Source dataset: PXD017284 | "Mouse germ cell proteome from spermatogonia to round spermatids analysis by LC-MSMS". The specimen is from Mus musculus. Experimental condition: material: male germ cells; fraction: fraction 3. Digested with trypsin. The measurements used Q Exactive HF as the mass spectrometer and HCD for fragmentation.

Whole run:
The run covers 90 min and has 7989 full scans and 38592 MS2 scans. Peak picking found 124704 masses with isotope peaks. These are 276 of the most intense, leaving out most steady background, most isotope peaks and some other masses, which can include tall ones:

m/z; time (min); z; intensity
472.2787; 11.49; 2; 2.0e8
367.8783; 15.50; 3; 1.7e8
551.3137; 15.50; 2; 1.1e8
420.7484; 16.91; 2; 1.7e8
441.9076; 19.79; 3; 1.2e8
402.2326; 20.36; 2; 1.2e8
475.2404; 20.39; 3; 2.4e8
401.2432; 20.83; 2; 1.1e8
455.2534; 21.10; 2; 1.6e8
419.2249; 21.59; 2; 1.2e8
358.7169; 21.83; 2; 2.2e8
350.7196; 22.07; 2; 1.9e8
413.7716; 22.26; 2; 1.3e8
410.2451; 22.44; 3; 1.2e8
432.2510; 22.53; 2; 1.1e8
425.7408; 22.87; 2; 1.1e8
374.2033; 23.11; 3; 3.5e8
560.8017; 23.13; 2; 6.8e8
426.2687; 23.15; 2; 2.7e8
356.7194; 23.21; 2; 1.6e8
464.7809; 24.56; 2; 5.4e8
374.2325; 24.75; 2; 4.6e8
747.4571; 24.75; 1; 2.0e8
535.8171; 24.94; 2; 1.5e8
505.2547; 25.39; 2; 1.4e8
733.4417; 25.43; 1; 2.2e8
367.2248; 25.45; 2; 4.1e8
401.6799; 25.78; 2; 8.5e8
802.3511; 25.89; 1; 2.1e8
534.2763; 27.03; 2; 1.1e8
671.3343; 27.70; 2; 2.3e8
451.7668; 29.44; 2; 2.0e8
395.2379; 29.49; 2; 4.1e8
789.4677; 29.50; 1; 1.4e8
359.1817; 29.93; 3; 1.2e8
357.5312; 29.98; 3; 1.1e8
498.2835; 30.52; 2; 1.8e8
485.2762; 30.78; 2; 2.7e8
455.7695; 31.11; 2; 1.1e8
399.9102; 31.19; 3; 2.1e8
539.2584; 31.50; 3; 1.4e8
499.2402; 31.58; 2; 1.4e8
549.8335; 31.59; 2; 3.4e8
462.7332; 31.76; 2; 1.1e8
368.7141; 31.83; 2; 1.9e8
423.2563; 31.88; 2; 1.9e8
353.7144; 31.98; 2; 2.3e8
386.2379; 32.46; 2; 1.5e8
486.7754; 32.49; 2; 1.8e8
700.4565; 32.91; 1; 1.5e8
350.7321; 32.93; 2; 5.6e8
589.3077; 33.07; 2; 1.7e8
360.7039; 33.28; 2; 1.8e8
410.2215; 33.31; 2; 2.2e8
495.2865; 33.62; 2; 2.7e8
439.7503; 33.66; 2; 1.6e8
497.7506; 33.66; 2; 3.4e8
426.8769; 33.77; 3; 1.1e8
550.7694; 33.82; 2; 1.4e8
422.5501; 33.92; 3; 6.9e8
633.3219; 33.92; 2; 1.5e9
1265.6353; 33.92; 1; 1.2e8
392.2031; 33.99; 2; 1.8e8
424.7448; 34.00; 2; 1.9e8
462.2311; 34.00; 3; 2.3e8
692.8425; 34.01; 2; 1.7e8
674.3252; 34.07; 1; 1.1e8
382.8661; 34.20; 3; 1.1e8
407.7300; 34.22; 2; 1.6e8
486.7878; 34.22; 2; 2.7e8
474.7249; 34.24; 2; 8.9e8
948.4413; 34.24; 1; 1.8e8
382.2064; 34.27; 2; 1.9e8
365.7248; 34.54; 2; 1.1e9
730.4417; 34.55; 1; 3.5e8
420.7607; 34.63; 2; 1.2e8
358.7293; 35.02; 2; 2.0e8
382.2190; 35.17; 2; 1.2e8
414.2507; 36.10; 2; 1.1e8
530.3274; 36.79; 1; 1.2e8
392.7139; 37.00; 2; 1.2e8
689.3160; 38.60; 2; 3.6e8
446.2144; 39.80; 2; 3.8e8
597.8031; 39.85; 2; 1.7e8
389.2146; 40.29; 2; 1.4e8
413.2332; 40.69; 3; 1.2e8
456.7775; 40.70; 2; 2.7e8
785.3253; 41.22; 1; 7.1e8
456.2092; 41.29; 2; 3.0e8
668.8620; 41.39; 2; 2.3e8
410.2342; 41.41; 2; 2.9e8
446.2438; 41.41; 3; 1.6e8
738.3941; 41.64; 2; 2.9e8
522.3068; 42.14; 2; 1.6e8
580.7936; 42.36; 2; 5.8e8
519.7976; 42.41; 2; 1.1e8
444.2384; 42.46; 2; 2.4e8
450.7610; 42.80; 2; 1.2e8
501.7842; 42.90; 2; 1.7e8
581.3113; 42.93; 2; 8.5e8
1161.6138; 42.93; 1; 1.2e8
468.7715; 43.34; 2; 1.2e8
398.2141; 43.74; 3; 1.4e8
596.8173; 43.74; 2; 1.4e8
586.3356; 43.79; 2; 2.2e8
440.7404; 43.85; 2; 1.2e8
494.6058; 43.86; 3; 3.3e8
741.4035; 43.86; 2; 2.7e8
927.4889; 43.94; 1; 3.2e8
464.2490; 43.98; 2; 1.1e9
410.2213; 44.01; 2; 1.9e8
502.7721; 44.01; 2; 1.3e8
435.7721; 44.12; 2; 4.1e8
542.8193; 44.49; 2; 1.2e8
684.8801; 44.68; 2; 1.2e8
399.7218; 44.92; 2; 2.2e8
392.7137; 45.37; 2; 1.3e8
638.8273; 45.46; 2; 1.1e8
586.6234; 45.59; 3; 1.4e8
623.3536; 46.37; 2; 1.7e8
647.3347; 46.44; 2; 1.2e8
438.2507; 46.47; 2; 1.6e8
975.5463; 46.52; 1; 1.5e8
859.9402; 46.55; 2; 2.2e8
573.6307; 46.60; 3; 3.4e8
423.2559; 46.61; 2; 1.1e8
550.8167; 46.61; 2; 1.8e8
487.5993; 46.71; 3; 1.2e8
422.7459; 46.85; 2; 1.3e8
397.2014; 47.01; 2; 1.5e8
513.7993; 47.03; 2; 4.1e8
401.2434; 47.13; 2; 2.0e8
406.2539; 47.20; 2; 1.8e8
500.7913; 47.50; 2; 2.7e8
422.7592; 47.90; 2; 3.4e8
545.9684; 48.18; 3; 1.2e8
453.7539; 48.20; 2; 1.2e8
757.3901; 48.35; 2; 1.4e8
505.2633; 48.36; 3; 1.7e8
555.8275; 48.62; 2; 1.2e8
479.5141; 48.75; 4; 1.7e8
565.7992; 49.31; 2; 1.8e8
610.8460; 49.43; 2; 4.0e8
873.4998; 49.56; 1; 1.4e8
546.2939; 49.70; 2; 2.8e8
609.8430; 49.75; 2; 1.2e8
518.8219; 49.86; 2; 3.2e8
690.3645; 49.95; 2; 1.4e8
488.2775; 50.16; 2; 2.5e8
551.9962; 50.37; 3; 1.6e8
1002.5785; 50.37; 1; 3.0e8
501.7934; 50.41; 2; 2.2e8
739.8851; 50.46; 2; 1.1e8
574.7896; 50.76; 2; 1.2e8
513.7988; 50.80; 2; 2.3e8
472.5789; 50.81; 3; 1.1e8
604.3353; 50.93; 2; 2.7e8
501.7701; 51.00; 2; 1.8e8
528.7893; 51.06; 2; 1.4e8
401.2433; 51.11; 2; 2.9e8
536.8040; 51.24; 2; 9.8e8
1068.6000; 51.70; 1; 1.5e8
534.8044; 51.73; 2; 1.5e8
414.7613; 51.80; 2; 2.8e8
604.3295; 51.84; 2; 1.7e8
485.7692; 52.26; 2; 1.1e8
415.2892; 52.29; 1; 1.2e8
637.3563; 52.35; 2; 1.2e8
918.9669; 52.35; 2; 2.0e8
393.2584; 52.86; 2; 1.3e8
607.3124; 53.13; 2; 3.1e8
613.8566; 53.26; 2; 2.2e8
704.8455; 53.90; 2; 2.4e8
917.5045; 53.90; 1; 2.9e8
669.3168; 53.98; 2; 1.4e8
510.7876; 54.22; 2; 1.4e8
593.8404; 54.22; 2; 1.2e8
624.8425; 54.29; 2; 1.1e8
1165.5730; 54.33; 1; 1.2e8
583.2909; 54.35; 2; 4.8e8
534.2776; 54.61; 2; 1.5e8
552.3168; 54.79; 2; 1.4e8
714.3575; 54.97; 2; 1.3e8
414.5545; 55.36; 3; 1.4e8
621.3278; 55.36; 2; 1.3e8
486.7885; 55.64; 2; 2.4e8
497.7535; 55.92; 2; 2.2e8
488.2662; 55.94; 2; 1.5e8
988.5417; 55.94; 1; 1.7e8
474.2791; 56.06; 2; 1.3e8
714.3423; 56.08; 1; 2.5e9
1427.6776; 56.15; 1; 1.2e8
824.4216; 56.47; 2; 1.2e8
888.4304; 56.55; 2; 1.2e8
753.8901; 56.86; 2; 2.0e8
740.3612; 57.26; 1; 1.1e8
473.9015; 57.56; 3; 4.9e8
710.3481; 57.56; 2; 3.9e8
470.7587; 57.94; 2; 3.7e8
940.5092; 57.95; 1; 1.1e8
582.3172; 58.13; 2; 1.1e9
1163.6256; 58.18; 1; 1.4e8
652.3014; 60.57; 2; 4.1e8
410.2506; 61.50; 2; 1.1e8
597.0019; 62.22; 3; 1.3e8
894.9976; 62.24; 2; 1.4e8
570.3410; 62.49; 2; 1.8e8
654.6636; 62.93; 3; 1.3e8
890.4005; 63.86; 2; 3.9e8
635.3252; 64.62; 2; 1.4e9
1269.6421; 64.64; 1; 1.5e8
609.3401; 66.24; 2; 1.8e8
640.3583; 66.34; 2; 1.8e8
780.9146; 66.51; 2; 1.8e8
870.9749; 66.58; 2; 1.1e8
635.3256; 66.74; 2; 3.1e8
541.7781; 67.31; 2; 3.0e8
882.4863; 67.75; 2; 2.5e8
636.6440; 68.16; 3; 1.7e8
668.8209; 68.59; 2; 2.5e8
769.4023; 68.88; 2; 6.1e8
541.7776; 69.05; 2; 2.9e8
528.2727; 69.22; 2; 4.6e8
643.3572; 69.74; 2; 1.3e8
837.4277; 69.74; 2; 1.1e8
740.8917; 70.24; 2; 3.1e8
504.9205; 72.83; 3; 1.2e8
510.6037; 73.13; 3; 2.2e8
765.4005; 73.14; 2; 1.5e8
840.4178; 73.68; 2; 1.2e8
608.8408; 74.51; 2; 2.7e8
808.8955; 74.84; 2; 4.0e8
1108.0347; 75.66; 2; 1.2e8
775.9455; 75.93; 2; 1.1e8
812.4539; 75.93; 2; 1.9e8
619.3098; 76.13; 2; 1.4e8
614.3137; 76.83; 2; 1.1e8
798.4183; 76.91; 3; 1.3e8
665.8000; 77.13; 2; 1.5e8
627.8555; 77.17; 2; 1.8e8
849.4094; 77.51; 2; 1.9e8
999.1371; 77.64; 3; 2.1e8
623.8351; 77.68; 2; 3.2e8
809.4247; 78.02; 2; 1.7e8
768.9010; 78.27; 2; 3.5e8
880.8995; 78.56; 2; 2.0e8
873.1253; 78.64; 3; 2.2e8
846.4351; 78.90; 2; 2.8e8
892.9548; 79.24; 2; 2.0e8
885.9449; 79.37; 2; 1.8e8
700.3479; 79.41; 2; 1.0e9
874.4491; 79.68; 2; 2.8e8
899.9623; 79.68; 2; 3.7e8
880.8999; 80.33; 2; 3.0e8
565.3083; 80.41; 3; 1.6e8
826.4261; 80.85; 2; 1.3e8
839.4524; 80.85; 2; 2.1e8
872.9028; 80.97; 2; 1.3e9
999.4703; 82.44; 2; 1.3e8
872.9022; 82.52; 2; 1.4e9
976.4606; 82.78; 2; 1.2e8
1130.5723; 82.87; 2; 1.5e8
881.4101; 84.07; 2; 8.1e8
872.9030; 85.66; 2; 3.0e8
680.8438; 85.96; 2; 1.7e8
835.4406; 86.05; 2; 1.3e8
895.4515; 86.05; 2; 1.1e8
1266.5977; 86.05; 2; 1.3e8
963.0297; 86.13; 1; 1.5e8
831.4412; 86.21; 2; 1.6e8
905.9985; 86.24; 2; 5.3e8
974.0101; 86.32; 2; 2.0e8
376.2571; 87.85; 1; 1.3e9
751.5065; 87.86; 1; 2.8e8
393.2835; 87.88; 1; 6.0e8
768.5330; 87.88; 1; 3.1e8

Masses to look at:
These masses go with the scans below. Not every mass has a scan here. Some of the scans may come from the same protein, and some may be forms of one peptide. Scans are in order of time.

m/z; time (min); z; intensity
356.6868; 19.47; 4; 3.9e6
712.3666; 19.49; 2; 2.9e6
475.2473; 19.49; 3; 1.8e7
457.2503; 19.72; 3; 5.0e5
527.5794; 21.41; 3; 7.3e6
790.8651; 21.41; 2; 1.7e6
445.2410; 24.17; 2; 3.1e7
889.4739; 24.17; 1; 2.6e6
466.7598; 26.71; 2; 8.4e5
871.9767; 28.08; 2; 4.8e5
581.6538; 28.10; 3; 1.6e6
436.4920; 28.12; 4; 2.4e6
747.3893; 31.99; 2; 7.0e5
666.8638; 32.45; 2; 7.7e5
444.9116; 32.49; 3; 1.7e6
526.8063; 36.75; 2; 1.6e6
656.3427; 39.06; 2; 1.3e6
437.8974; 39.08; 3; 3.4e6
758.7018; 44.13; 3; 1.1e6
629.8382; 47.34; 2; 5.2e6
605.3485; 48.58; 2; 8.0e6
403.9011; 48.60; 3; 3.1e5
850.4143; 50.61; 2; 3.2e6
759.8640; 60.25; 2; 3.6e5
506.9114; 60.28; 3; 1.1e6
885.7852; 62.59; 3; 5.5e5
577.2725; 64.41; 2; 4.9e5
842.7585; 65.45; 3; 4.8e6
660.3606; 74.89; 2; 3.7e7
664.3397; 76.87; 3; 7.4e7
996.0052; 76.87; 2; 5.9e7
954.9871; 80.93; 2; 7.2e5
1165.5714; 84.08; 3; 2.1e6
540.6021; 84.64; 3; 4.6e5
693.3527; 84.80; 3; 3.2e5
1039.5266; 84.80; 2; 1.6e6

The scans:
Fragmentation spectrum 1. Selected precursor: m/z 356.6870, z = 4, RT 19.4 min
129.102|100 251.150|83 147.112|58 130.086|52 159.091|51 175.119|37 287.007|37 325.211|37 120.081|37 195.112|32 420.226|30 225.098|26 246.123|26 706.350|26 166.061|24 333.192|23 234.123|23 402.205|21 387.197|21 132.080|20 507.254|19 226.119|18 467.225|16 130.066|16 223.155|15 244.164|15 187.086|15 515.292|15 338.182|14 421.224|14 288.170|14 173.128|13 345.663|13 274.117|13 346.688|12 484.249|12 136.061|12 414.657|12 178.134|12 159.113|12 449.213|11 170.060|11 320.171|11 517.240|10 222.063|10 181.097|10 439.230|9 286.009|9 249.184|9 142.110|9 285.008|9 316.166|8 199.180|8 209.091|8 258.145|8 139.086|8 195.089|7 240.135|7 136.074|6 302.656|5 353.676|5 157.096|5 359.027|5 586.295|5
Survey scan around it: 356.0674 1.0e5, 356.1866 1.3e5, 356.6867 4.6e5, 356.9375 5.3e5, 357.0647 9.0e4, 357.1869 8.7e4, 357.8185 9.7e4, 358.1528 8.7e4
What each peak is: {"147.112": "y1 +K", "333.192": "y2 +W", "420.226": "y3 +S", "507.254": "y4 +S", "302.656": "y5^2 +P", "251.150": "b2 +LH", "338.182": "b3 +S", "467.225": "b4 +E", "346.688": "b6^2 +KP", "129.102": "y1-H2O", "130.086": "y1-NH3", "316.166": "y2-NH3", "586.295": "y5-H2O", "320.171": "b3-H2O", "449.213": "b4-H2O", "402.205": "b7-NH3^2", "223.155": "a2", "439.230": "a4", "159.091": "Imm-W"}
Top candidate: LHSEKPQPSSWK (0.99)

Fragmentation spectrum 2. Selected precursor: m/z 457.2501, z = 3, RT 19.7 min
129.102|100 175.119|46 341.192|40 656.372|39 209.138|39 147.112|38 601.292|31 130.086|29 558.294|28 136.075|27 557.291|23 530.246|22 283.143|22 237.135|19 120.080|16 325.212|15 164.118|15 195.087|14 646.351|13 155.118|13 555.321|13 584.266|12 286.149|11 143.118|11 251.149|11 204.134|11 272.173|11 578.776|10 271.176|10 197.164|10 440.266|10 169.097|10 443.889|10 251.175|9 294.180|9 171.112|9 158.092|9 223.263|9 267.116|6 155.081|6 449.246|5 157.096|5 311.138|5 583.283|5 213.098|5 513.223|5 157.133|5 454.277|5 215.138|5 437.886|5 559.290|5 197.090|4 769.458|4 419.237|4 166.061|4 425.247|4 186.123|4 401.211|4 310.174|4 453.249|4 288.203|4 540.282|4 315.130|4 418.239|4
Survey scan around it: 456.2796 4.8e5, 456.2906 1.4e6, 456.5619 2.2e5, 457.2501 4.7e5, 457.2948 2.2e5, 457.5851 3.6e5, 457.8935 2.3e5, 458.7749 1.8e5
What each peak is: {"147.112": "y1 +K", "204.134": "y2 +G", "341.192": "y3 +H", "454.277": "y4 +L", "555.321": "y5 +T", "656.372": "y6 +T", "769.458": "y7 +I", "401.211": "b4", "601.292": "b6 +EA", "129.102": "y1-H2O", "130.086": "y1-NH3", "186.123": "y2-H2O", "583.283": "b6-H2O", "584.266": "b6-NH3", "315.130": "ANE internal"}
Top candidate: KSANEAITTLHGK (0.99)

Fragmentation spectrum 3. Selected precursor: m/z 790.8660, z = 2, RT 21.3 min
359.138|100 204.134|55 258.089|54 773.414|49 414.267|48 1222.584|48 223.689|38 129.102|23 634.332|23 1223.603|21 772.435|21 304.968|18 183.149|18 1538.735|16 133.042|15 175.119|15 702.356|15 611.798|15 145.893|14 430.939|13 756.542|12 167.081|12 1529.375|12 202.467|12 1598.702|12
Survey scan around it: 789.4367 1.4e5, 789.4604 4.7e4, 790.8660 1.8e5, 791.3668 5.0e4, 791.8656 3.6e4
What each peak is: {"204.134": "y2 +GK", "414.267": "y4 +PL", "702.356": "y7 +GAC[Carbamidomethyl]", "1222.584": "y12", "611.798": "y12^2", "258.089": "b2 +C[Carbamidomethyl]P", "359.138": "b3 +T", "129.102": "y1-H2O", "133.042": "a1"}
Top candidate: C[Carbamidomethyl]PTPSAQHGAC[Carbamidomethyl]PLGK (0.90)

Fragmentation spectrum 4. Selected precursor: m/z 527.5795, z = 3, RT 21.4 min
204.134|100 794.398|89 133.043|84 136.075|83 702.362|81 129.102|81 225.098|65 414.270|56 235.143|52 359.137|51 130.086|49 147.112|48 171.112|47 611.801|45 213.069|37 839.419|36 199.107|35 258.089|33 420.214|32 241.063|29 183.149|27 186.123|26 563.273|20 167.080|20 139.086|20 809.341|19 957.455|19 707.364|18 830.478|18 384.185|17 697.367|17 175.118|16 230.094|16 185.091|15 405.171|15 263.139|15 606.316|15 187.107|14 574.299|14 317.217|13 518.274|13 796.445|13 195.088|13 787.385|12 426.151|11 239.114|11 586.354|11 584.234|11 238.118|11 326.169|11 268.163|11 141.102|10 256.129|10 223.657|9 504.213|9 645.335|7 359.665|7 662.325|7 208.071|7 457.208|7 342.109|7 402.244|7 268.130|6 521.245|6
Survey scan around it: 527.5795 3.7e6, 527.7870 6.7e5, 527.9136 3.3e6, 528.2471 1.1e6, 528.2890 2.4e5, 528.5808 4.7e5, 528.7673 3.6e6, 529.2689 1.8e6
Same neutral mass as scan 3, in a different charge state and at about the same time. Recurring here: that scan's b2, b3, y2, y4, y7 and y12^2.
What each peak is: {"147.112": "y1 +K", "204.134": "y2 +G", "317.217": "y3 +L", "414.270": "y4 +P", "574.299": "y5 +C[Carbamidomethyl]", "645.335": "y6 +A", "702.362": "y7 +G", "839.419": "y8 +H", "420.214": "y8^2", "563.273": "y11^2 +SAQ", "611.801": "y12^2 +P", "662.325": "y13^2 +T", "258.089": "b2 +C[Carbamidomethyl]P", "359.137": "b3 +T", "504.213": "b10^2", "584.234": "b11^2 +C[Carbamidomethyl]", "129.102": "y1-H2O", "130.086": "y1-NH3", "186.123": "y2-H2O", "187.107": "y2-NH3", "133.043": "a1", "230.094": "a2", "167.080": "PS-H2O internal", "171.112": "LG internal", "185.091": "PS internal", "195.088": "HG internal", "199.107": "PT internal", "238.118": "PSA-H2O internal", "256.129": "PSA internal", "268.163": "PLG internal", "384.185": "PSAQ internal", "426.151": "HGAC[Carbamidomethyl] internal", "521.245": "PSAQH internal"}
Top candidate: C[Carbamidomethyl]PTPSAQHGAC[Carbamidomethyl]PLGK (0.99)

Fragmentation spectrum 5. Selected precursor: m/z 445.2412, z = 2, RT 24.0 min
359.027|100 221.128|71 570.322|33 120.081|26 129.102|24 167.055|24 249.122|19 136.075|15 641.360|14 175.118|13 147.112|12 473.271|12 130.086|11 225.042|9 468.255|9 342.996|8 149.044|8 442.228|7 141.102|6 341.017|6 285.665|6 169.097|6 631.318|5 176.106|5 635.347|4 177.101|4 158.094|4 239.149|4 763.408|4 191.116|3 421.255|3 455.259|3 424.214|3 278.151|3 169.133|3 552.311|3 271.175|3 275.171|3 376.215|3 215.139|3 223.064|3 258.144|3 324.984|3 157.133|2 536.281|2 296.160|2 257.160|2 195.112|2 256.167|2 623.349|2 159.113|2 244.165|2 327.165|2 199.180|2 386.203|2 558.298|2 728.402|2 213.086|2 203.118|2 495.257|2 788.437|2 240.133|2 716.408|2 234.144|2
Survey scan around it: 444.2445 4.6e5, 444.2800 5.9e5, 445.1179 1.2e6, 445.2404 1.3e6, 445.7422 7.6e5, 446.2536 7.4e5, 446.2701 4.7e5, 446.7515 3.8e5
What each peak is: {"147.112": "y1 +K", "275.171": "y2 +Q", "376.215": "y3 +T", "473.271": "y4 +P", "570.322": "y5 +P", "285.665": "y5^2", "641.360": "y6 +A", "249.122": "b2 +TF", "129.102": "y1-H2O", "130.086": "y1-NH3", "257.160": "y2-H2O", "258.144": "y2-NH3", "455.259": "y4-H2O", "552.311": "y5-H2O", "623.349": "y6-H2O", "386.203": "y7-NH3^2", "221.128": "a2", "141.102": "AP-CO internal", "169.097": "AP internal", "195.112": "PP internal", "278.151": "PPT-H2O internal", "296.160": "PPT internal", "327.165": "PTQ internal", "120.081": "Imm-F"}
Top candidate: TFAPPTQK (0.99)

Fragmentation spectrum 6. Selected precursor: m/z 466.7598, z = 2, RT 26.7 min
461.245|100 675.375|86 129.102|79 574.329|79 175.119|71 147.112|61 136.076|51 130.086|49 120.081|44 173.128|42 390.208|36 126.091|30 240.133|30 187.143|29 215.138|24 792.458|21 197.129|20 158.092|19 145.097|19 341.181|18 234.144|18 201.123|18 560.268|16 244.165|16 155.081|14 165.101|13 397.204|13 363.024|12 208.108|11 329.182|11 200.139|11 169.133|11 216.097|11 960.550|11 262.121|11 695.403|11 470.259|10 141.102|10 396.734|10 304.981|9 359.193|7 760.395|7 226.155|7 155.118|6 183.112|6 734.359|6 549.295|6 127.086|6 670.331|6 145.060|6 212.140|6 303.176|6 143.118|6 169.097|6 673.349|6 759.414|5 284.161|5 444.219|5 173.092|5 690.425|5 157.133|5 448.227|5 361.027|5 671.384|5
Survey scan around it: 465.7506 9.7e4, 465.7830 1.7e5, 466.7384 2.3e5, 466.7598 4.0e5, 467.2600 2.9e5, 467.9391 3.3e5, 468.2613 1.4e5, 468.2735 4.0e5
What each peak is: {"175.119": "y1 +R", "303.176": "y2 +Q", "390.208": "y3 +S", "461.245": "y4 +A", "574.329": "y5 +L", "675.375": "y6 +T", "145.060": "b2 +GS", "359.193": "b4 +LT", "158.092": "y1-NH3", "444.219": "y4-NH3", "240.133": "b3-H2O", "341.181": "b4-H2O"}
Top candidate: GSLTLASQR (0.99)

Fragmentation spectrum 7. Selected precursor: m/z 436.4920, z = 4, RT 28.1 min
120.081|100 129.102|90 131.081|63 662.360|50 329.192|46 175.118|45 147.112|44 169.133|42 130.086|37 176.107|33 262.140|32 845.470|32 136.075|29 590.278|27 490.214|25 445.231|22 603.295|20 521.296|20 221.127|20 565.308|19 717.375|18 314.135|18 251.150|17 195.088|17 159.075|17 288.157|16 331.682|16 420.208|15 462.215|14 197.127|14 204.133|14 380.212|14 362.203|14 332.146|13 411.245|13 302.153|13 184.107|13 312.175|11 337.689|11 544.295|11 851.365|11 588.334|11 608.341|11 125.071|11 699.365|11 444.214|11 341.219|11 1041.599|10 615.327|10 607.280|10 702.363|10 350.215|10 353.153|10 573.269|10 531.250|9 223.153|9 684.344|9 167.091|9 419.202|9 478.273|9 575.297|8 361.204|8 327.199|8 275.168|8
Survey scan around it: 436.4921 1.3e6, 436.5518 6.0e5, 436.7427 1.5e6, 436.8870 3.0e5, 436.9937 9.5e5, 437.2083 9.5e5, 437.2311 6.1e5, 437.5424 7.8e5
What each peak is: {"147.112": "y1 +K", "262.140": "y2 +D", "361.204": "y3 +V", "588.334": "y5 +NL", "717.375": "y6 +E", "845.470": "y7 +K", "1041.599": "y9 +PV", "521.296": "y9^2", "159.075": "b2 +SA", "353.153": "b4 +GH", "490.214": "b5 +H", "603.295": "b6 +L", "302.153": "b6^2", "702.363": "b7 +V", "129.102": "y1-H2O", "130.086": "y1-NH3", "699.365": "y6-H2O", "684.344": "b7-H2O", "131.081": "a2", "462.215": "a5", "327.199": "NLV internal", "332.146": "GHH internal", "350.215": "HLV internal", "445.231": "GHHL internal"}
Top candidate: SAGHHLVPVKENLVDK (0.99)

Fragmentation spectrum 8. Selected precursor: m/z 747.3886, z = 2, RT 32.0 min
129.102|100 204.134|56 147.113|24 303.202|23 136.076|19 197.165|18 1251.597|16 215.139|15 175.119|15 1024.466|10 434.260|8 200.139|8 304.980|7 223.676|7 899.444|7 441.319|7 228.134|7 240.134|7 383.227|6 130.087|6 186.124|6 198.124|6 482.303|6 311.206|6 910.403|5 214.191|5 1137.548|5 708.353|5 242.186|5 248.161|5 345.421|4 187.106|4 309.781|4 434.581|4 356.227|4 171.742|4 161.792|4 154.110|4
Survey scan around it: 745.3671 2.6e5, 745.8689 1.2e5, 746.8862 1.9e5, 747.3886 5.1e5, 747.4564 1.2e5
What each peak is: {"147.113": "y1 +K", "204.134": "y2 +G", "303.202": "y3 +V", "1024.466": "y9", "1137.548": "y10 +I", "1251.597": "y11 +N", "242.186": "b2 +KI", "356.227": "b3 +N", "129.102": "y1-H2O", "130.087": "y1-NH3", "186.124": "y2-H2O", "187.106": "y2-NH3", "214.191": "a2", "200.139": "IN-CO internal", "228.134": "IN internal", "136.076": "Imm-Y"}
Top candidate: KININSDNYQVGK with an M+1 precursor (0.99)

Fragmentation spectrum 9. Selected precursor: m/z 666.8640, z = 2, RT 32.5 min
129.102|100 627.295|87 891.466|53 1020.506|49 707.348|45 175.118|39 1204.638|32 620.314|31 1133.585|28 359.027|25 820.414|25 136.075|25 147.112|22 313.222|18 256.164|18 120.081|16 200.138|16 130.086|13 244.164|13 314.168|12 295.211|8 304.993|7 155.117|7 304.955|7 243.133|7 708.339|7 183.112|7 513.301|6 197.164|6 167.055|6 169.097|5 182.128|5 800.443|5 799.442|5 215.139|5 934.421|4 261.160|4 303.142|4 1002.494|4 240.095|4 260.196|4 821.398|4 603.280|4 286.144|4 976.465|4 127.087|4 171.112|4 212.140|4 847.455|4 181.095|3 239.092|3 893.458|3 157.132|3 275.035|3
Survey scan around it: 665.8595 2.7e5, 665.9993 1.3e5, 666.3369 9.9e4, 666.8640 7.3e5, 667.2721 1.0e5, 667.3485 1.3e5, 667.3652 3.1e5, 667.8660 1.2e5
What each peak is: {"175.118": "y1 +R", "620.314": "y5", "707.348": "y6 +S", "891.466": "y8 +AI", "1020.506": "y9 +E", "1133.585": "y10 +I", "1204.638": "y11 +A", "200.138": "b2 +KA", "313.222": "b3 +I", "513.301": "b5 +EA", "603.280": "y5-NH3", "1002.494": "y9-H2O", "182.128": "b2-H2O", "183.112": "b2-NH3", "295.211": "b3-H2O", "215.139": "IE-CO internal", "243.133": "IE internal", "314.168": "AIE internal", "136.075": "Imm-Y"}
Top candidate: KAIEAISPGQYR (0.99)

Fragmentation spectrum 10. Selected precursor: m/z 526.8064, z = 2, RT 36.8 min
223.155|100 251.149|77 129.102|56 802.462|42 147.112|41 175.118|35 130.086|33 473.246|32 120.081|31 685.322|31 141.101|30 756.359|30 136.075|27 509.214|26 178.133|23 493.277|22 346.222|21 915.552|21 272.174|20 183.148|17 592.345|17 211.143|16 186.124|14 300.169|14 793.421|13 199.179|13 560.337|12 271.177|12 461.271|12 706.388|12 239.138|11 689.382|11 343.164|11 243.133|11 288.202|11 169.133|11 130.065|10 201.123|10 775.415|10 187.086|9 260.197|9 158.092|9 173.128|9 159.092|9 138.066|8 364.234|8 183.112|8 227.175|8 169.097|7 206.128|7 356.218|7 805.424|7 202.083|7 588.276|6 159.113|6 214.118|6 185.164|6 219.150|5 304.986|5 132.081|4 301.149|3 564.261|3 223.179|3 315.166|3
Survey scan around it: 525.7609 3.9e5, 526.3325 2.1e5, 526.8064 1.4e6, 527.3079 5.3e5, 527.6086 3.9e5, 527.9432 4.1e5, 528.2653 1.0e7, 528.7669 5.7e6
What each peak is: {"147.112": "y1 +K", "260.197": "y2 +L", "461.271": "y4 +NS", "560.337": "y5 +V", "689.382": "y6 +E", "802.462": "y7 +L", "915.552": "y8 +L", "251.149": "b2 +HL", "364.234": "b3 +L", "493.277": "b4 +E", "592.345": "b5 +V", "706.388": "b6 +N", "793.421": "b7 +S", "129.102": "y1-H2O", "130.086": "y1-NH3", "346.222": "b3-H2O", "775.415": "b7-H2O", "223.155": "a2", "173.128": "SL-CO internal", "183.112": "SL-H2O internal", "186.124": "VN-CO internal", "199.179": "LL-CO internal", "201.123": "SL internal", "202.083": "NS internal", "214.118": "VN internal", "227.175": "LL internal", "243.133": "LE internal", "301.149": "VNS internal", "315.166": "NSL internal", "356.218": "LLE internal"}
Top candidate: HLLEVNSLK (0.99)

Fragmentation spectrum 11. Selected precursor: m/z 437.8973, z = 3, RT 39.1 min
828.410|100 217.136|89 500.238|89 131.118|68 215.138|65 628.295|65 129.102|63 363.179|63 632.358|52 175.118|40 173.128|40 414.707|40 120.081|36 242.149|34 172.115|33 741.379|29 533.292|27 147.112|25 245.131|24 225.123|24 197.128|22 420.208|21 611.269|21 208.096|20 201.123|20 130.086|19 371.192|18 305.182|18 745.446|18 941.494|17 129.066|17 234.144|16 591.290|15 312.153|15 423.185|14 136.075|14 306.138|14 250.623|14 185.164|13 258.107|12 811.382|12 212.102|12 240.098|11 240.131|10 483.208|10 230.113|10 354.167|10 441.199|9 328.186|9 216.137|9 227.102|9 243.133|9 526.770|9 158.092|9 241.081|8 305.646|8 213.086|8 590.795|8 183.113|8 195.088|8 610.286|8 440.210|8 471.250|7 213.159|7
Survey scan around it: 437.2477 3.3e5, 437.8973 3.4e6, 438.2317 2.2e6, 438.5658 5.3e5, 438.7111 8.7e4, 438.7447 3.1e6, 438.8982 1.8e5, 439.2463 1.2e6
What each peak is: {"175.118": "y1 +R", "363.179": "y3 +GM", "500.238": "y4 +H", "250.623": "y4^2", "628.295": "y5 +Q", "741.379": "y6 +L", "828.410": "y7 +S", "414.707": "y7^2", "941.494": "y8 +I", "471.250": "y8^2", "242.149": "b2 +LQ", "371.192": "b3 +E", "158.092": "y1-NH3", "483.208": "y4-NH3", "611.269": "y5-NH3", "306.138": "y5-NH3^2", "811.382": "y7-NH3", "526.770": "y9-H2O^2", "590.795": "y10-H2O^2", "591.290": "y10-NH3^2", "225.123": "b2-NH3", "354.167": "b3-NH3", "173.128": "IS-CO internal", "183.113": "IS-H2O internal", "195.088": "HG internal", "201.123": "IS internal", "215.138": "EI-CO internal", "230.113": "QE-CO internal", "240.098": "QE-H2O internal", "243.133": "EI internal", "258.107": "QE internal"}
Top candidate: LQEISLQHGMR (0.99)
Probable second peptide in the scan: MLVIDASK/2 at m/z 438.74, with y1 147.112, y2 234.144, b2 245.131, y3 305.182, y4 420.208, y5 533.292, y6 632.358, y7 745.446

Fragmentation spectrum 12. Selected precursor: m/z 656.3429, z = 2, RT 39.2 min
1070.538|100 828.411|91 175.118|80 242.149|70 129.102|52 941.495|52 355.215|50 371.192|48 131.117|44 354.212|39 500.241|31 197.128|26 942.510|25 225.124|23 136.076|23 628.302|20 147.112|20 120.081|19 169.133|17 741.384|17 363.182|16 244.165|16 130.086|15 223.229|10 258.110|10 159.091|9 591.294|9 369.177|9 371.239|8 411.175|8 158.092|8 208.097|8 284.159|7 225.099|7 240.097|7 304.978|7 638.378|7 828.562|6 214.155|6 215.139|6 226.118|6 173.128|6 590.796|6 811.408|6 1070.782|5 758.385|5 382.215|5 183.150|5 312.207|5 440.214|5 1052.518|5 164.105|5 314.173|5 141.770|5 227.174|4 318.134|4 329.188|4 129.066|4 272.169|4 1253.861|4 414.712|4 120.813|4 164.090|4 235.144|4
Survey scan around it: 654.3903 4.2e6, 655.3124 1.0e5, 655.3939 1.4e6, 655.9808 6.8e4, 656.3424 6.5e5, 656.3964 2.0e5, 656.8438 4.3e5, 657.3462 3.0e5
Same neutral mass as scan 11, at another charge and at about the same time. Shared peaks include that scan's y1, y3, y4, y5, y6, y7, y7^2 and y8.
What each peak is: {"175.118": "y1 +R", "363.182": "y3 +GM", "500.241": "y4 +H", "628.302": "y5 +Q", "741.384": "y6 +L", "828.411": "y7 +S", "414.712": "y7^2", "941.495": "y8 +I", "1070.538": "y9 +E", "242.149": "b2 +LQ", "371.192": "b3 +E", "158.092": "y1-NH3", "1052.518": "y9-H2O", "590.796": "y10-H2O^2", "591.294": "y10-NH3^2", "225.124": "b2-NH3", "214.155": "a2", "240.097": "QE-H2O internal", "258.110": "QE internal"}
Top candidate: LQEISLQHGMR (0.99)

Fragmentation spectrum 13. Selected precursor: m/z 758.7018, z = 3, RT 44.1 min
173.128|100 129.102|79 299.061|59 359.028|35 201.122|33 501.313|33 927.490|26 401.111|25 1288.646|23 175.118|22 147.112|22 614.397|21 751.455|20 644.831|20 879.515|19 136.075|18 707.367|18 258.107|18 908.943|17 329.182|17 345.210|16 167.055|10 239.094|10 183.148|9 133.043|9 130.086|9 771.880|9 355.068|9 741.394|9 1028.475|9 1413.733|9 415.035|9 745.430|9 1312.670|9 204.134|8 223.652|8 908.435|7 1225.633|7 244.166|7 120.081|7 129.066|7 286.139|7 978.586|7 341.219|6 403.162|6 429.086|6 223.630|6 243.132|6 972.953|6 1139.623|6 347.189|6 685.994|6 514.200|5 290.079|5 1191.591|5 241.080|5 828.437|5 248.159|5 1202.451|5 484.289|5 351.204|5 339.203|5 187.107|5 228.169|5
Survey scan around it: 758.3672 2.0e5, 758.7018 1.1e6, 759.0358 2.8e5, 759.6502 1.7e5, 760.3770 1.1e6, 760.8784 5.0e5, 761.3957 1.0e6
What each peak is: {"147.112": "y1 +K", "248.159": "y2 +T", "345.210": "y3 +P", "501.313": "y4 +R", "614.397": "y5 +I", "751.455": "y6 +H", "879.515": "y7 +Q", "978.586": "y8 +V", "1225.633": "y10 +SC[Carbamidomethyl]", "1312.670": "y11 +S", "1413.733": "y12 +T", "707.367": "y12^2", "771.880": "y13^2 +E", "828.437": "y14^2 +L", "908.435": "y15^2 +C[Carbamidomethyl]", "972.953": "y16^2 +E", "201.122": "b2 +SL", "329.182": "b3 +Q", "129.102": "y1-H2O", "130.086": "y1-NH3", "484.289": "y4-NH3", "1028.475": "y17-NH3^2", "173.128": "a2", "243.132": "LE internal", "258.107": "QE internal", "290.079": "EC[Carbamidomethyl] internal", "403.162": "EC[Carbamidomethyl]L internal", "133.043": "Imm-C(cam)", "908.943": "y15^2 iso1"}
Top candidate: SLQEC[Carbamidomethyl]LETSSC[Carbamidomethyl]VQHIRPTK with an M+1 precursor (0.99)

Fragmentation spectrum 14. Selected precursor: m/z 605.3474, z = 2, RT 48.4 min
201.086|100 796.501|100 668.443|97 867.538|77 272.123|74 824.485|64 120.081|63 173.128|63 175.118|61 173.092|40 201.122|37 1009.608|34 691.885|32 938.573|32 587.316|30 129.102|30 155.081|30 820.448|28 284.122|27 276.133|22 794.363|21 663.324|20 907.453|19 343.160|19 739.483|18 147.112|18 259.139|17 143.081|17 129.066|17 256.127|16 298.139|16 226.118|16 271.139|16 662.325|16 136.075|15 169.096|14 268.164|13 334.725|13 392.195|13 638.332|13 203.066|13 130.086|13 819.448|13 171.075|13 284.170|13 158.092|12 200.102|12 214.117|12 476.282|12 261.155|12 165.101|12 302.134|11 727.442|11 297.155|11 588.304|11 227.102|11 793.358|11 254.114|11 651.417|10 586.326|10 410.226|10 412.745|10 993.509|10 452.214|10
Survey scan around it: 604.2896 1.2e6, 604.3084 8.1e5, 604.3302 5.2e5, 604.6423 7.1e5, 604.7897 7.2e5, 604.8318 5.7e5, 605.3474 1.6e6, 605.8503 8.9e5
What each peak is: {"175.118": "y1 +R", "668.443": "y6", "334.725": "y6^2", "739.483": "y7 +A", "796.501": "y8 +G", "867.538": "y9 +A", "938.573": "y10 +A", "1009.608": "y11 +A", "201.086": "b2 +AE", "272.123": "b3 +A", "343.160": "b4 +A", "158.092": "y1-NH3", "651.417": "y6-NH3", "254.114": "b3-H2O", "173.092": "a2", "129.066": "AG internal", "143.081": "AA internal", "155.081": "PG internal", "169.096": "AP internal", "200.102": "AAG internal", "214.117": "AAA internal", "226.118": "GAP internal", "268.164": "PGI internal", "271.139": "AAAG internal", "297.155": "AGAP internal"}
Top candidate: AEAAAGAPGIILR (0.99)

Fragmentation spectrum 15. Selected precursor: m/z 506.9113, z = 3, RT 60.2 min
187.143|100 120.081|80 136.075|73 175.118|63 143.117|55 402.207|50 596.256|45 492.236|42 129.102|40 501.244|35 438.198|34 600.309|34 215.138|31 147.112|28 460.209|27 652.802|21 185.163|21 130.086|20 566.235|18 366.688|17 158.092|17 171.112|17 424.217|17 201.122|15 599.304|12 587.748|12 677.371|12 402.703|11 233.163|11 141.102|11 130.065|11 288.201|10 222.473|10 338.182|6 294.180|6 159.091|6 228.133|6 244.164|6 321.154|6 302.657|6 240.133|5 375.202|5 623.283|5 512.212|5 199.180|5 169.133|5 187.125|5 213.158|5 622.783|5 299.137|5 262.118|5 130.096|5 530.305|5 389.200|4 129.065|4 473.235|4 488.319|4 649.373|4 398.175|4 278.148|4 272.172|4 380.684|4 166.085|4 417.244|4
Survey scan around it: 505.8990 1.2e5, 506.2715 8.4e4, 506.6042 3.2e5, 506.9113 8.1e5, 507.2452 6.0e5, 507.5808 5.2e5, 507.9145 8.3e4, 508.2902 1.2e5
What each peak is: {"175.118": "y1 +R", "338.182": "y2 +Y", "501.244": "y3 +Y", "600.309": "y4 +V", "512.212": "y8^2", "596.256": "y10^2 +PA", "652.802": "y11^2 +L", "215.138": "b2 +TI", "158.092": "y1-NH3", "321.154": "y2-NH3", "587.748": "y10-NH3^2", "187.143": "a2", "240.133": "PAA internal", "136.075": "Imm-Y"}
Top candidate: TILPAAAQDVYYR with a calcium ion in place of two protons (+37.947 Da) (unlocalised) (0.90)

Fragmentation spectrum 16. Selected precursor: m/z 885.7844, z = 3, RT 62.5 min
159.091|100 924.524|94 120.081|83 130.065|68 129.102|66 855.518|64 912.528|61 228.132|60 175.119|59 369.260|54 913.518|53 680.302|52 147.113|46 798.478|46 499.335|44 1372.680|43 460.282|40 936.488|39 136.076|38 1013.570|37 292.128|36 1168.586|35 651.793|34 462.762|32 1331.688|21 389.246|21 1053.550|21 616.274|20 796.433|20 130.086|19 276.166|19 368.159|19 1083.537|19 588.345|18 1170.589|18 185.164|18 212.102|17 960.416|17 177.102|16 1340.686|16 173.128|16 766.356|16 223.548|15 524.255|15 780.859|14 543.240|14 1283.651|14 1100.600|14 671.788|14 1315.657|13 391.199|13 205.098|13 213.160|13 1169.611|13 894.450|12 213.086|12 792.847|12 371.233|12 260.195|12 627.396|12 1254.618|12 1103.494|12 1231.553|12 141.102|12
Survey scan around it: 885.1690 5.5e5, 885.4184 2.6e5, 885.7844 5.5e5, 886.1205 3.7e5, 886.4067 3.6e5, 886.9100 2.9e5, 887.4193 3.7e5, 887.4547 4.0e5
What each peak is: {"147.113": "y1 +K", "499.335": "y4 +PVR", "627.396": "y5 +Q", "924.524": "y8 +PAE", "462.762": "y8^2", "1053.550": "y9 +E", "1168.586": "y10 +D", "1315.657": "y11 +F", "1372.680": "y12 +G", "213.160": "b2 +VL", "369.260": "b3 +R", "936.488": "b10", "1083.537": "b11 +F", "1170.589": "b12 +S", "1283.651": "b13 +L", "1340.686": "b14 +G", "129.102": "y1-H2O", "130.086": "y1-NH3", "185.164": "a2", "212.102": "PGG internal", "120.081": "Imm-F"}
Top candidate: VLRPPGGGSN[Deamidated]FSLGFDEPAEQPVRK (0.90)

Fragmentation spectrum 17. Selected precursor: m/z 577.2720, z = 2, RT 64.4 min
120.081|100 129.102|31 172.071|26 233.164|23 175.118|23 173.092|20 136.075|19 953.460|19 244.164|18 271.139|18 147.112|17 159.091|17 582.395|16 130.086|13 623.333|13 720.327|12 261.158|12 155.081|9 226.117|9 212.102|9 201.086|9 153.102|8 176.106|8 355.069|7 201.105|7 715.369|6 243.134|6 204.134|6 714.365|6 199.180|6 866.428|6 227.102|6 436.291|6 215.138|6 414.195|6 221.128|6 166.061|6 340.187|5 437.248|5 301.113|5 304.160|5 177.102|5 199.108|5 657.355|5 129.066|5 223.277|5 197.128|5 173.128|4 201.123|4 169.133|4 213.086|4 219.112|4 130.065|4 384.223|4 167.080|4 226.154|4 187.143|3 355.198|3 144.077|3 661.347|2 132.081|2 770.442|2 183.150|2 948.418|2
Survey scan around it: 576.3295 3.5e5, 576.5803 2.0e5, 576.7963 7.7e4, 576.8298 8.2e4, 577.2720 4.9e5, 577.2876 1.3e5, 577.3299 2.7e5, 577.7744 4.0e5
What each peak is: {"175.118": "y1 +R", "437.248": "y3 +YV", "623.333": "y4 +W", "866.428": "y6 +GW", "953.460": "y7 +S", "201.086": "b2 +AE", "173.092": "a2", "136.075": "Imm-Y", "159.091": "Imm-W"}
Top candidate: AESGWWYVR (0.98)

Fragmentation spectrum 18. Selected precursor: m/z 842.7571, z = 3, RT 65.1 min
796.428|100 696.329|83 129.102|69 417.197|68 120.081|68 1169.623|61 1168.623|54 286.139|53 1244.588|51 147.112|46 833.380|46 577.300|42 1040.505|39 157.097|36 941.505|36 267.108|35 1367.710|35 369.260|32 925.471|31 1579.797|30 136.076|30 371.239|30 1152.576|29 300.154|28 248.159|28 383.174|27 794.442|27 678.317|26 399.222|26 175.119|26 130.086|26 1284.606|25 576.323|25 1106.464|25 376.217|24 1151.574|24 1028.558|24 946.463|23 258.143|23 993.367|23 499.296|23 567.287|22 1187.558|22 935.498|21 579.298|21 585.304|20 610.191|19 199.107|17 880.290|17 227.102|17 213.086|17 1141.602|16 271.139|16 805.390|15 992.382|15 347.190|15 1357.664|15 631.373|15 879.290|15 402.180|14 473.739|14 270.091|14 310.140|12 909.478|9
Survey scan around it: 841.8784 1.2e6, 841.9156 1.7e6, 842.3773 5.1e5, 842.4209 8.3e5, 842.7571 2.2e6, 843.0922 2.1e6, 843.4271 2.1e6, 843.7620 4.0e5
What each peak is: {"175.119": "y1 +R", "371.239": "y3 +PV", "499.296": "y4 +Q", "796.428": "y7 +PAE", "925.471": "y8 +E", "1040.505": "y9 +D", "1187.558": "y10 +F", "1244.588": "y11 +G", "1357.664": "y12 +L", "369.260": "b3 +VLR", "935.498": "b10", "585.304": "b12^2 +FS", "1152.576": "b12-NH3", "258.143": "SLG internal", "120.081": "Imm-F"}
Top candidate: VLRPPGGGSNFSLGFDEPAEQPVR (0.90) / HELSTQHIPDPETVFYTGQVVK with an M+1 precursor (0.05)
Different peptides fit this precursor.

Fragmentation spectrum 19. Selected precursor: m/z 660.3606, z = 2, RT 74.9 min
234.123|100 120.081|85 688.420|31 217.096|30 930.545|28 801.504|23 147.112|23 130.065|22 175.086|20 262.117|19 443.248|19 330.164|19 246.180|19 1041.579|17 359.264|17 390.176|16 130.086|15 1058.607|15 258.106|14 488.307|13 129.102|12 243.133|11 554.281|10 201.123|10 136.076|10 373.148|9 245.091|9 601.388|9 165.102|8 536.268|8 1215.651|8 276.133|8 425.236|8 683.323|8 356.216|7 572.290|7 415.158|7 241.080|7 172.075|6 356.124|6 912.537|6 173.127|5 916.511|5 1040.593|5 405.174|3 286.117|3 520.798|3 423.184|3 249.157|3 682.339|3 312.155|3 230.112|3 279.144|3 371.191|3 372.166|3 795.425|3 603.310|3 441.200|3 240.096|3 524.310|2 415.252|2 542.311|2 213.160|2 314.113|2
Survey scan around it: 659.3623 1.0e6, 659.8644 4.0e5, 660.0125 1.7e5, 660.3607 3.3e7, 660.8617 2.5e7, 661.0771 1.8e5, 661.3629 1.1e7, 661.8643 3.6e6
What each peak is: {"147.112": "y1 +K", "246.180": "y2 +V", "359.264": "y3 +L", "488.307": "y4 +E", "601.388": "y5 +L", "688.420": "y6 +S", "801.504": "y7 +L", "930.545": "y8 +E", "1058.607": "y9 +Q", "262.117": "b2 +NF", "390.176": "b3 +Q", "129.102": "y1-H2O", "130.086": "y1-NH3", "912.537": "y8-H2O", "1040.593": "y9-H2O", "1041.579": "y9-NH3", "520.798": "y9-H2O^2", "245.091": "b2-NH3", "372.166": "b3-H2O", "373.148": "b3-NH3", "234.123": "a2", "173.127": "LS-CO internal", "201.123": "LS internal", "213.160": "LV internal", "230.112": "QE-CO internal", "240.096": "QE-H2O internal", "243.133": "EL internal", "258.106": "QE internal", "276.133": "FQ internal", "312.155": "ELS-H2O internal", "330.164": "ELS internal", "356.216": "LEL internal", "371.191": "QEL internal", "405.174": "FQE internal", "443.248": "ELSL internal", "120.081": "Imm-F"}
Top candidate: NFQELSLELVK (0.99)

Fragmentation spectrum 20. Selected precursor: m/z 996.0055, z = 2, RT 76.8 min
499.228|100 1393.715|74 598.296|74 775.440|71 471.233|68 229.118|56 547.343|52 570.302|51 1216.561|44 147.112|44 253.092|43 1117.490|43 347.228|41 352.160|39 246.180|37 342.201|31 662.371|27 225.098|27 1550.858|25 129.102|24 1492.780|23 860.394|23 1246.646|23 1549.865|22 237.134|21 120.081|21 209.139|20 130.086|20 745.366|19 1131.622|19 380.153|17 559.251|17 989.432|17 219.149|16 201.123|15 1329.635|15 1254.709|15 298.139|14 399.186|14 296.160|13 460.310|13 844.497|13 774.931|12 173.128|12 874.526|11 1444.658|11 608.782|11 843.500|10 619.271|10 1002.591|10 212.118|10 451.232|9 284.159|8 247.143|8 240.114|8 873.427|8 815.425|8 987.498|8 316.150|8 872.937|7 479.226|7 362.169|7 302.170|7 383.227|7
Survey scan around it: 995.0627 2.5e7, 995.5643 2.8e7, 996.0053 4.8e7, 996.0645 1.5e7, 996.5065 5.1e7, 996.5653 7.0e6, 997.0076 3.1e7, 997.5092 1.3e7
What each peak is: {"147.112": "y1 +K", "246.180": "y2 +V", "347.228": "y3 +T", "460.310": "y4 +L", "547.343": "y5 +S", "662.371": "y6 +D", "874.526": "y8 +VI", "1131.622": "y10 +EQ", "1246.646": "y11 +D", "1393.715": "y12 +F", "1492.780": "y13 +V", "815.425": "y14^2 +H", "872.937": "y15^2 +D", "247.143": "b2 +FV", "362.169": "b3 +D", "499.228": "b4 +H", "598.296": "b5 +V", "745.366": "b6 +F", "860.394": "b7 +D", "989.432": "b8 +E", "1117.490": "b9 +Q", "559.251": "b9^2", "1216.561": "b10 +V", "608.782": "b10^2", "1329.635": "b11 +I", "1444.658": "b12 +D", "873.427": "b15^2 +SLT", "129.102": "y1-H2O", "130.086": "y1-NH3", "219.149": "a2", "471.233": "a4", "570.302": "a5", "987.498": "precursor-NH3^2", "173.128": "SL-CO internal", "201.123": "SL internal", "209.139": "HV-CO internal", "225.098": "DH-CO internal", "229.118": "ID internal", "237.134": "HV internal", "253.092": "DH internal", "284.159": "SLT-H2O internal", "298.139": "IDS-H2O internal", "302.170": "SLT internal", "316.150": "IDS internal", "352.160": "VDH internal", "451.232": "VDHV internal", "120.081": "Imm-F"}
Top candidate: FVDHVFDEQVIDSLTVK (0.99)

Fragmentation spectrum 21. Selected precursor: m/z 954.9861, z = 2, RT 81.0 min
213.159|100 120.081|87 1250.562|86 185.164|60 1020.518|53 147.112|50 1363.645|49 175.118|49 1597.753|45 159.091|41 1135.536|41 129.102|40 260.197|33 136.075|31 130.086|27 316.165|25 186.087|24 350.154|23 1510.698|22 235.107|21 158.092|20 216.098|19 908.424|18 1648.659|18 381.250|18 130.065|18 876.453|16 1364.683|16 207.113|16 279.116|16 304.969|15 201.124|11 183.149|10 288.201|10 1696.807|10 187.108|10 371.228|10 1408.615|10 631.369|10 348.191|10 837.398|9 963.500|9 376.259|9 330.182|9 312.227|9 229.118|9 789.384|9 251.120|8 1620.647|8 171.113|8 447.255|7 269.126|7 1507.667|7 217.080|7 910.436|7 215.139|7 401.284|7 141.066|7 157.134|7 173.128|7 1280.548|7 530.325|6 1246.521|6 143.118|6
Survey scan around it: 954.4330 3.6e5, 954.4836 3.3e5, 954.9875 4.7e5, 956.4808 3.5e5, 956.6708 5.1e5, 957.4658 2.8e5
What each peak is: {"175.118": "y1 +R", "288.201": "y2 +I", "401.284": "y3 +L", "530.325": "y4 +E", "631.369": "y5 +T", "876.453": "y7 +NM", "963.500": "y8 +S", "1020.518": "y9 +G", "1135.536": "y10 +D", "1250.562": "y11 +D", "1363.645": "y12 +L", "1510.698": "y13 +F", "1597.753": "y14 +S", "1696.807": "y15 +V", "213.159": "b2 +IV", "312.227": "b3 +V", "158.092": "y1-NH3", "381.250": "b4-H2O", "185.164": "a2", "187.108": "VS internal", "201.124": "LD-CO internal", "207.113": "SF-CO internal", "229.118": "LD internal", "235.107": "SF internal", "330.182": "SFL-H2O internal", "348.191": "SFL internal", "447.255": "VSFL internal", "120.081": "Imm-F"}
Top candidate: IVVSFLDDGSNMTELIR (0.99)

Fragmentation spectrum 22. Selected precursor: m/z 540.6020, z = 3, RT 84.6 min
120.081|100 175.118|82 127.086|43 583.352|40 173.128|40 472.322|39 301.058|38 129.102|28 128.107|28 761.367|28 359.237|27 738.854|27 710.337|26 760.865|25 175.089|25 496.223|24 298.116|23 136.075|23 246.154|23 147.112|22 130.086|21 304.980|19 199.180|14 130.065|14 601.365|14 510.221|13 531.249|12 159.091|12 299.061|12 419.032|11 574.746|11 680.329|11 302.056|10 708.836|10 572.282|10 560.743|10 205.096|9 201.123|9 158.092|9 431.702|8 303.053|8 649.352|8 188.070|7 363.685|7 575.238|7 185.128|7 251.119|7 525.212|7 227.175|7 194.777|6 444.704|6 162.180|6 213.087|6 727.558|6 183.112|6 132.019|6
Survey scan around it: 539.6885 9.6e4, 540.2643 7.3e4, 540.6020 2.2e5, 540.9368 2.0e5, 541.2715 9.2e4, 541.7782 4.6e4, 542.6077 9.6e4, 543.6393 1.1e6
What each peak is: no ion series assigned
Top candidate: unidentified

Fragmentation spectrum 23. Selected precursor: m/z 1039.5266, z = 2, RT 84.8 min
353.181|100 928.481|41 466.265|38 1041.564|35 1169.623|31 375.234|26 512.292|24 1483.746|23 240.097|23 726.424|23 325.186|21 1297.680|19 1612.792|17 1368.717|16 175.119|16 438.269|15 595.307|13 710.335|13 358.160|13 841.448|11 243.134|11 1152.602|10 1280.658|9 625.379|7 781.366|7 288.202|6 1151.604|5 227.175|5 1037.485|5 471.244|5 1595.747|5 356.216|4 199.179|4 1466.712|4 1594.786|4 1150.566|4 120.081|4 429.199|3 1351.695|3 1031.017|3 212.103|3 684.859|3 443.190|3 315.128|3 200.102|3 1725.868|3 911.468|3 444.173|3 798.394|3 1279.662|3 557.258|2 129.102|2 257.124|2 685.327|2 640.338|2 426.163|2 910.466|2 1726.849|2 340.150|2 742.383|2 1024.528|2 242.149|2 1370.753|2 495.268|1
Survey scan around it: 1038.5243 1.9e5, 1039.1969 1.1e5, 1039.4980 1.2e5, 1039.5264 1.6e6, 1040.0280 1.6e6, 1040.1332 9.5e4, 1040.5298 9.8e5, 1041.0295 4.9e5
What each peak is: {"175.119": "y1 +R", "288.202": "y2 +L", "375.234": "y3 +S", "512.292": "y4 +H", "625.379": "y5 +L", "726.424": "y6 +T", "841.448": "y7 +D", "928.481": "y8 +S", "1041.564": "y9 +L", "1169.623": "y10 +Q", "1297.680": "y11 +Q", "1368.717": "y12 +A", "684.859": "y12^2", "1483.746": "y13 +D", "742.383": "y13^2", "1612.792": "y14 +E", "1725.868": "y15 +L", "240.097": "b2 +[Gln->pyro-Glu]-QQ", "353.181": "b3 +L", "466.265": "b4 +L", "595.307": "b5 +E", "710.335": "b6 +D", "781.366": "b7 +A", "1037.485": "b9 +QQ", "1150.566": "b10 +L", "495.268": "y4-NH3", "910.466": "y8-H2O", "1151.604": "y10-H2O", "1152.602": "y10-NH3", "1279.662": "y11-H2O", "1280.658": "y11-NH3", "640.338": "y11-H2O^2", "1351.695": "y12-NH3", "1466.712": "y13-NH3", "1594.786": "y14-H2O", "1595.747": "y14-NH3", "212.103": "a2", "325.186": "a3", "438.269": "a4", "1031.017": "precursor-NH3^2", "199.179": "LL-CO internal", "200.102": "AQ internal", "227.175": "LL internal", "242.149": "QL internal", "243.134": "LE internal", "257.124": "QQ internal", "315.128": "DAQ internal", "340.150": "LED-H2O internal", "356.216": "LLE internal", "358.160": "LED internal", "429.199": "LEDA internal", "443.190": "DAQQ internal", "444.173": "EDAQ internal", "471.244": "LLED internal", "911.468": "y8-H2O iso1"}
Top candidate: [Gln->pyro-Glu]-QQLLEDAQQLSDTLHSLR (0.99)

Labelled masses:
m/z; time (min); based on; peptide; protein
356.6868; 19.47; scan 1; LHSEKPQPSSWK; Zcwpw1
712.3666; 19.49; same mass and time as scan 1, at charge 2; LHSEKPQPSSWK; Zcwpw1
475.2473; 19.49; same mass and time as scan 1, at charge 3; LHSEKPQPSSWK; Zcwpw1
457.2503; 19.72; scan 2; KSANEAITTLHGK; Rbm45
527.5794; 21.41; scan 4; C[Carbamidomethyl]PTPSAQHGAC[Carbamidomethyl]PLGK; Zcwpw1
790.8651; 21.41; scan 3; C[Carbamidomethyl]PTPSAQHGAC[Carbamidomethyl]PLGK; Zcwpw1
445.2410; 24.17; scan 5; TFAPPTQK; Zcwpw1
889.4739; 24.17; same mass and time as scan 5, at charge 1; TFAPPTQK; Zcwpw1
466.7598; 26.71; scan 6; GSLTLASQR; Chtf18
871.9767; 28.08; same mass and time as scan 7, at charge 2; SAGHHLVPVKENLVDK; Xpnpep1
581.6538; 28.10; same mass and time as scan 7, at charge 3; SAGHHLVPVKENLVDK; Xpnpep1
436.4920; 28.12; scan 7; SAGHHLVPVKENLVDK; Xpnpep1
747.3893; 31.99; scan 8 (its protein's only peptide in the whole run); KININSDNYQVGK with an M+1 precursor; Myo9a (rests on one peptide)
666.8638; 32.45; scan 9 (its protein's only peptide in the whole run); KAIEAISPGQYR; Atp7a (rests on one peptide)
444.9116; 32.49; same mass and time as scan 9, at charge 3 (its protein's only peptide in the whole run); KAIEAISPGQYR; Atp7a (rests on one peptide)
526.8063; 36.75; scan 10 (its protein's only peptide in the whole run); HLLEVNSLK; Myo9a (rests on one peptide)
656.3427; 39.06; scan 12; LQEISLQHGMR; Chtf18
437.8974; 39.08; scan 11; LQEISLQHGMR; Chtf18
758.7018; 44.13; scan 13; SLQEC[Carbamidomethyl]LETSSC[Carbamidomethyl]VQHIRPTK with an M+1 precursor; Zcwpw1
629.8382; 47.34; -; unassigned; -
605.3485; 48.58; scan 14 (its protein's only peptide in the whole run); AEAAAGAPGIILR; Psmc3ip (rests on one peptide)
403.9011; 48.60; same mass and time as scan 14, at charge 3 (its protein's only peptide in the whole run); AEAAAGAPGIILR; Psmc3ip (rests on one peptide)
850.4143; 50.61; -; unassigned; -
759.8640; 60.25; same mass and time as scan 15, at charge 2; TILPAAAQDVYYR with a calcium ion in place of two protons (+37.947 Da); the site is not settled; Rpn1
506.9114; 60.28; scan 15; TILPAAAQDVYYR, carrying a calcium ion in place of two protons (+37.947 Da) at an undetermined site; Rpn1
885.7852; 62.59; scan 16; VLRPPGGGSN[Deamidated]FSLGFDEPAEQPVRK; Jpt1
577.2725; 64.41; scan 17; AESGWWYVR; Sh3pxd2a
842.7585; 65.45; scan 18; VLRPPGGGSNFSLGFDEPAEQPVR; Jpt1
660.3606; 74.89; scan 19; NFQELSLELVK; Zcwpw1
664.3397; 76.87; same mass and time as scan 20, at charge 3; FVDHVFDEQVIDSLTVK; Rpn1
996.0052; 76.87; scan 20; FVDHVFDEQVIDSLTVK; Rpn1
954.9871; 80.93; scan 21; IVVSFLDDGSNMTELIR; Rbm45
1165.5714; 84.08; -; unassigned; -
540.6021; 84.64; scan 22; unassigned; -
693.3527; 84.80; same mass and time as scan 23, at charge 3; [Gln->pyro-Glu]-QQLLEDAQQLSDTLHSLR; Chtf18
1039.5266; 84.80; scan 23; [Gln->pyro-Glu]-QQLLEDAQQLSDTLHSLR; Chtf18

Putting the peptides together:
- Scans 1, 3, 4, 5, 13 and 19: 5 peptides of Zinc finger CW-type PWWP domain protein 1 (Zcwpw1, Q6IR42). These scans cover residues 18-37, 111-129, 370-380 and 556-570 of its 630 residues.
- Scans 2 and 21: 2 peptides of RNA-binding protein 45 (Rbm45, Q8BHN5). These scans cover residues 317-333 and 438-450 of its 476 residues.
- Scans 6, 11, 12 and 23: 3 peptides of Chromosome transmission fidelity protein 18 homolog (Chtf18, Q8BIW9). These scans cover residues 232-249, 516-526 and 617-625 of its 969 residues.
- Scans 8 and 10: 2 peptides of Unconventional myosin-IXa (Myo9a, Q8C170). These scans cover residues 856-864 and 987-999 of its 2542 residues.
- Scans 15 and 20: 2 peptides of Dolichyl-diphosphooligosaccharide--protein glycosyltransferase subunit 1 (Rpn1, Q91YQ5). These scans cover residues 283-295 and 356-372 of its 608 residues.
- Scans 16 and 18: 2 peptides of Jupiter microtubule associated homolog 1 (Jpt1, P97825). These scans cover residues 20-44 of its 154 residues.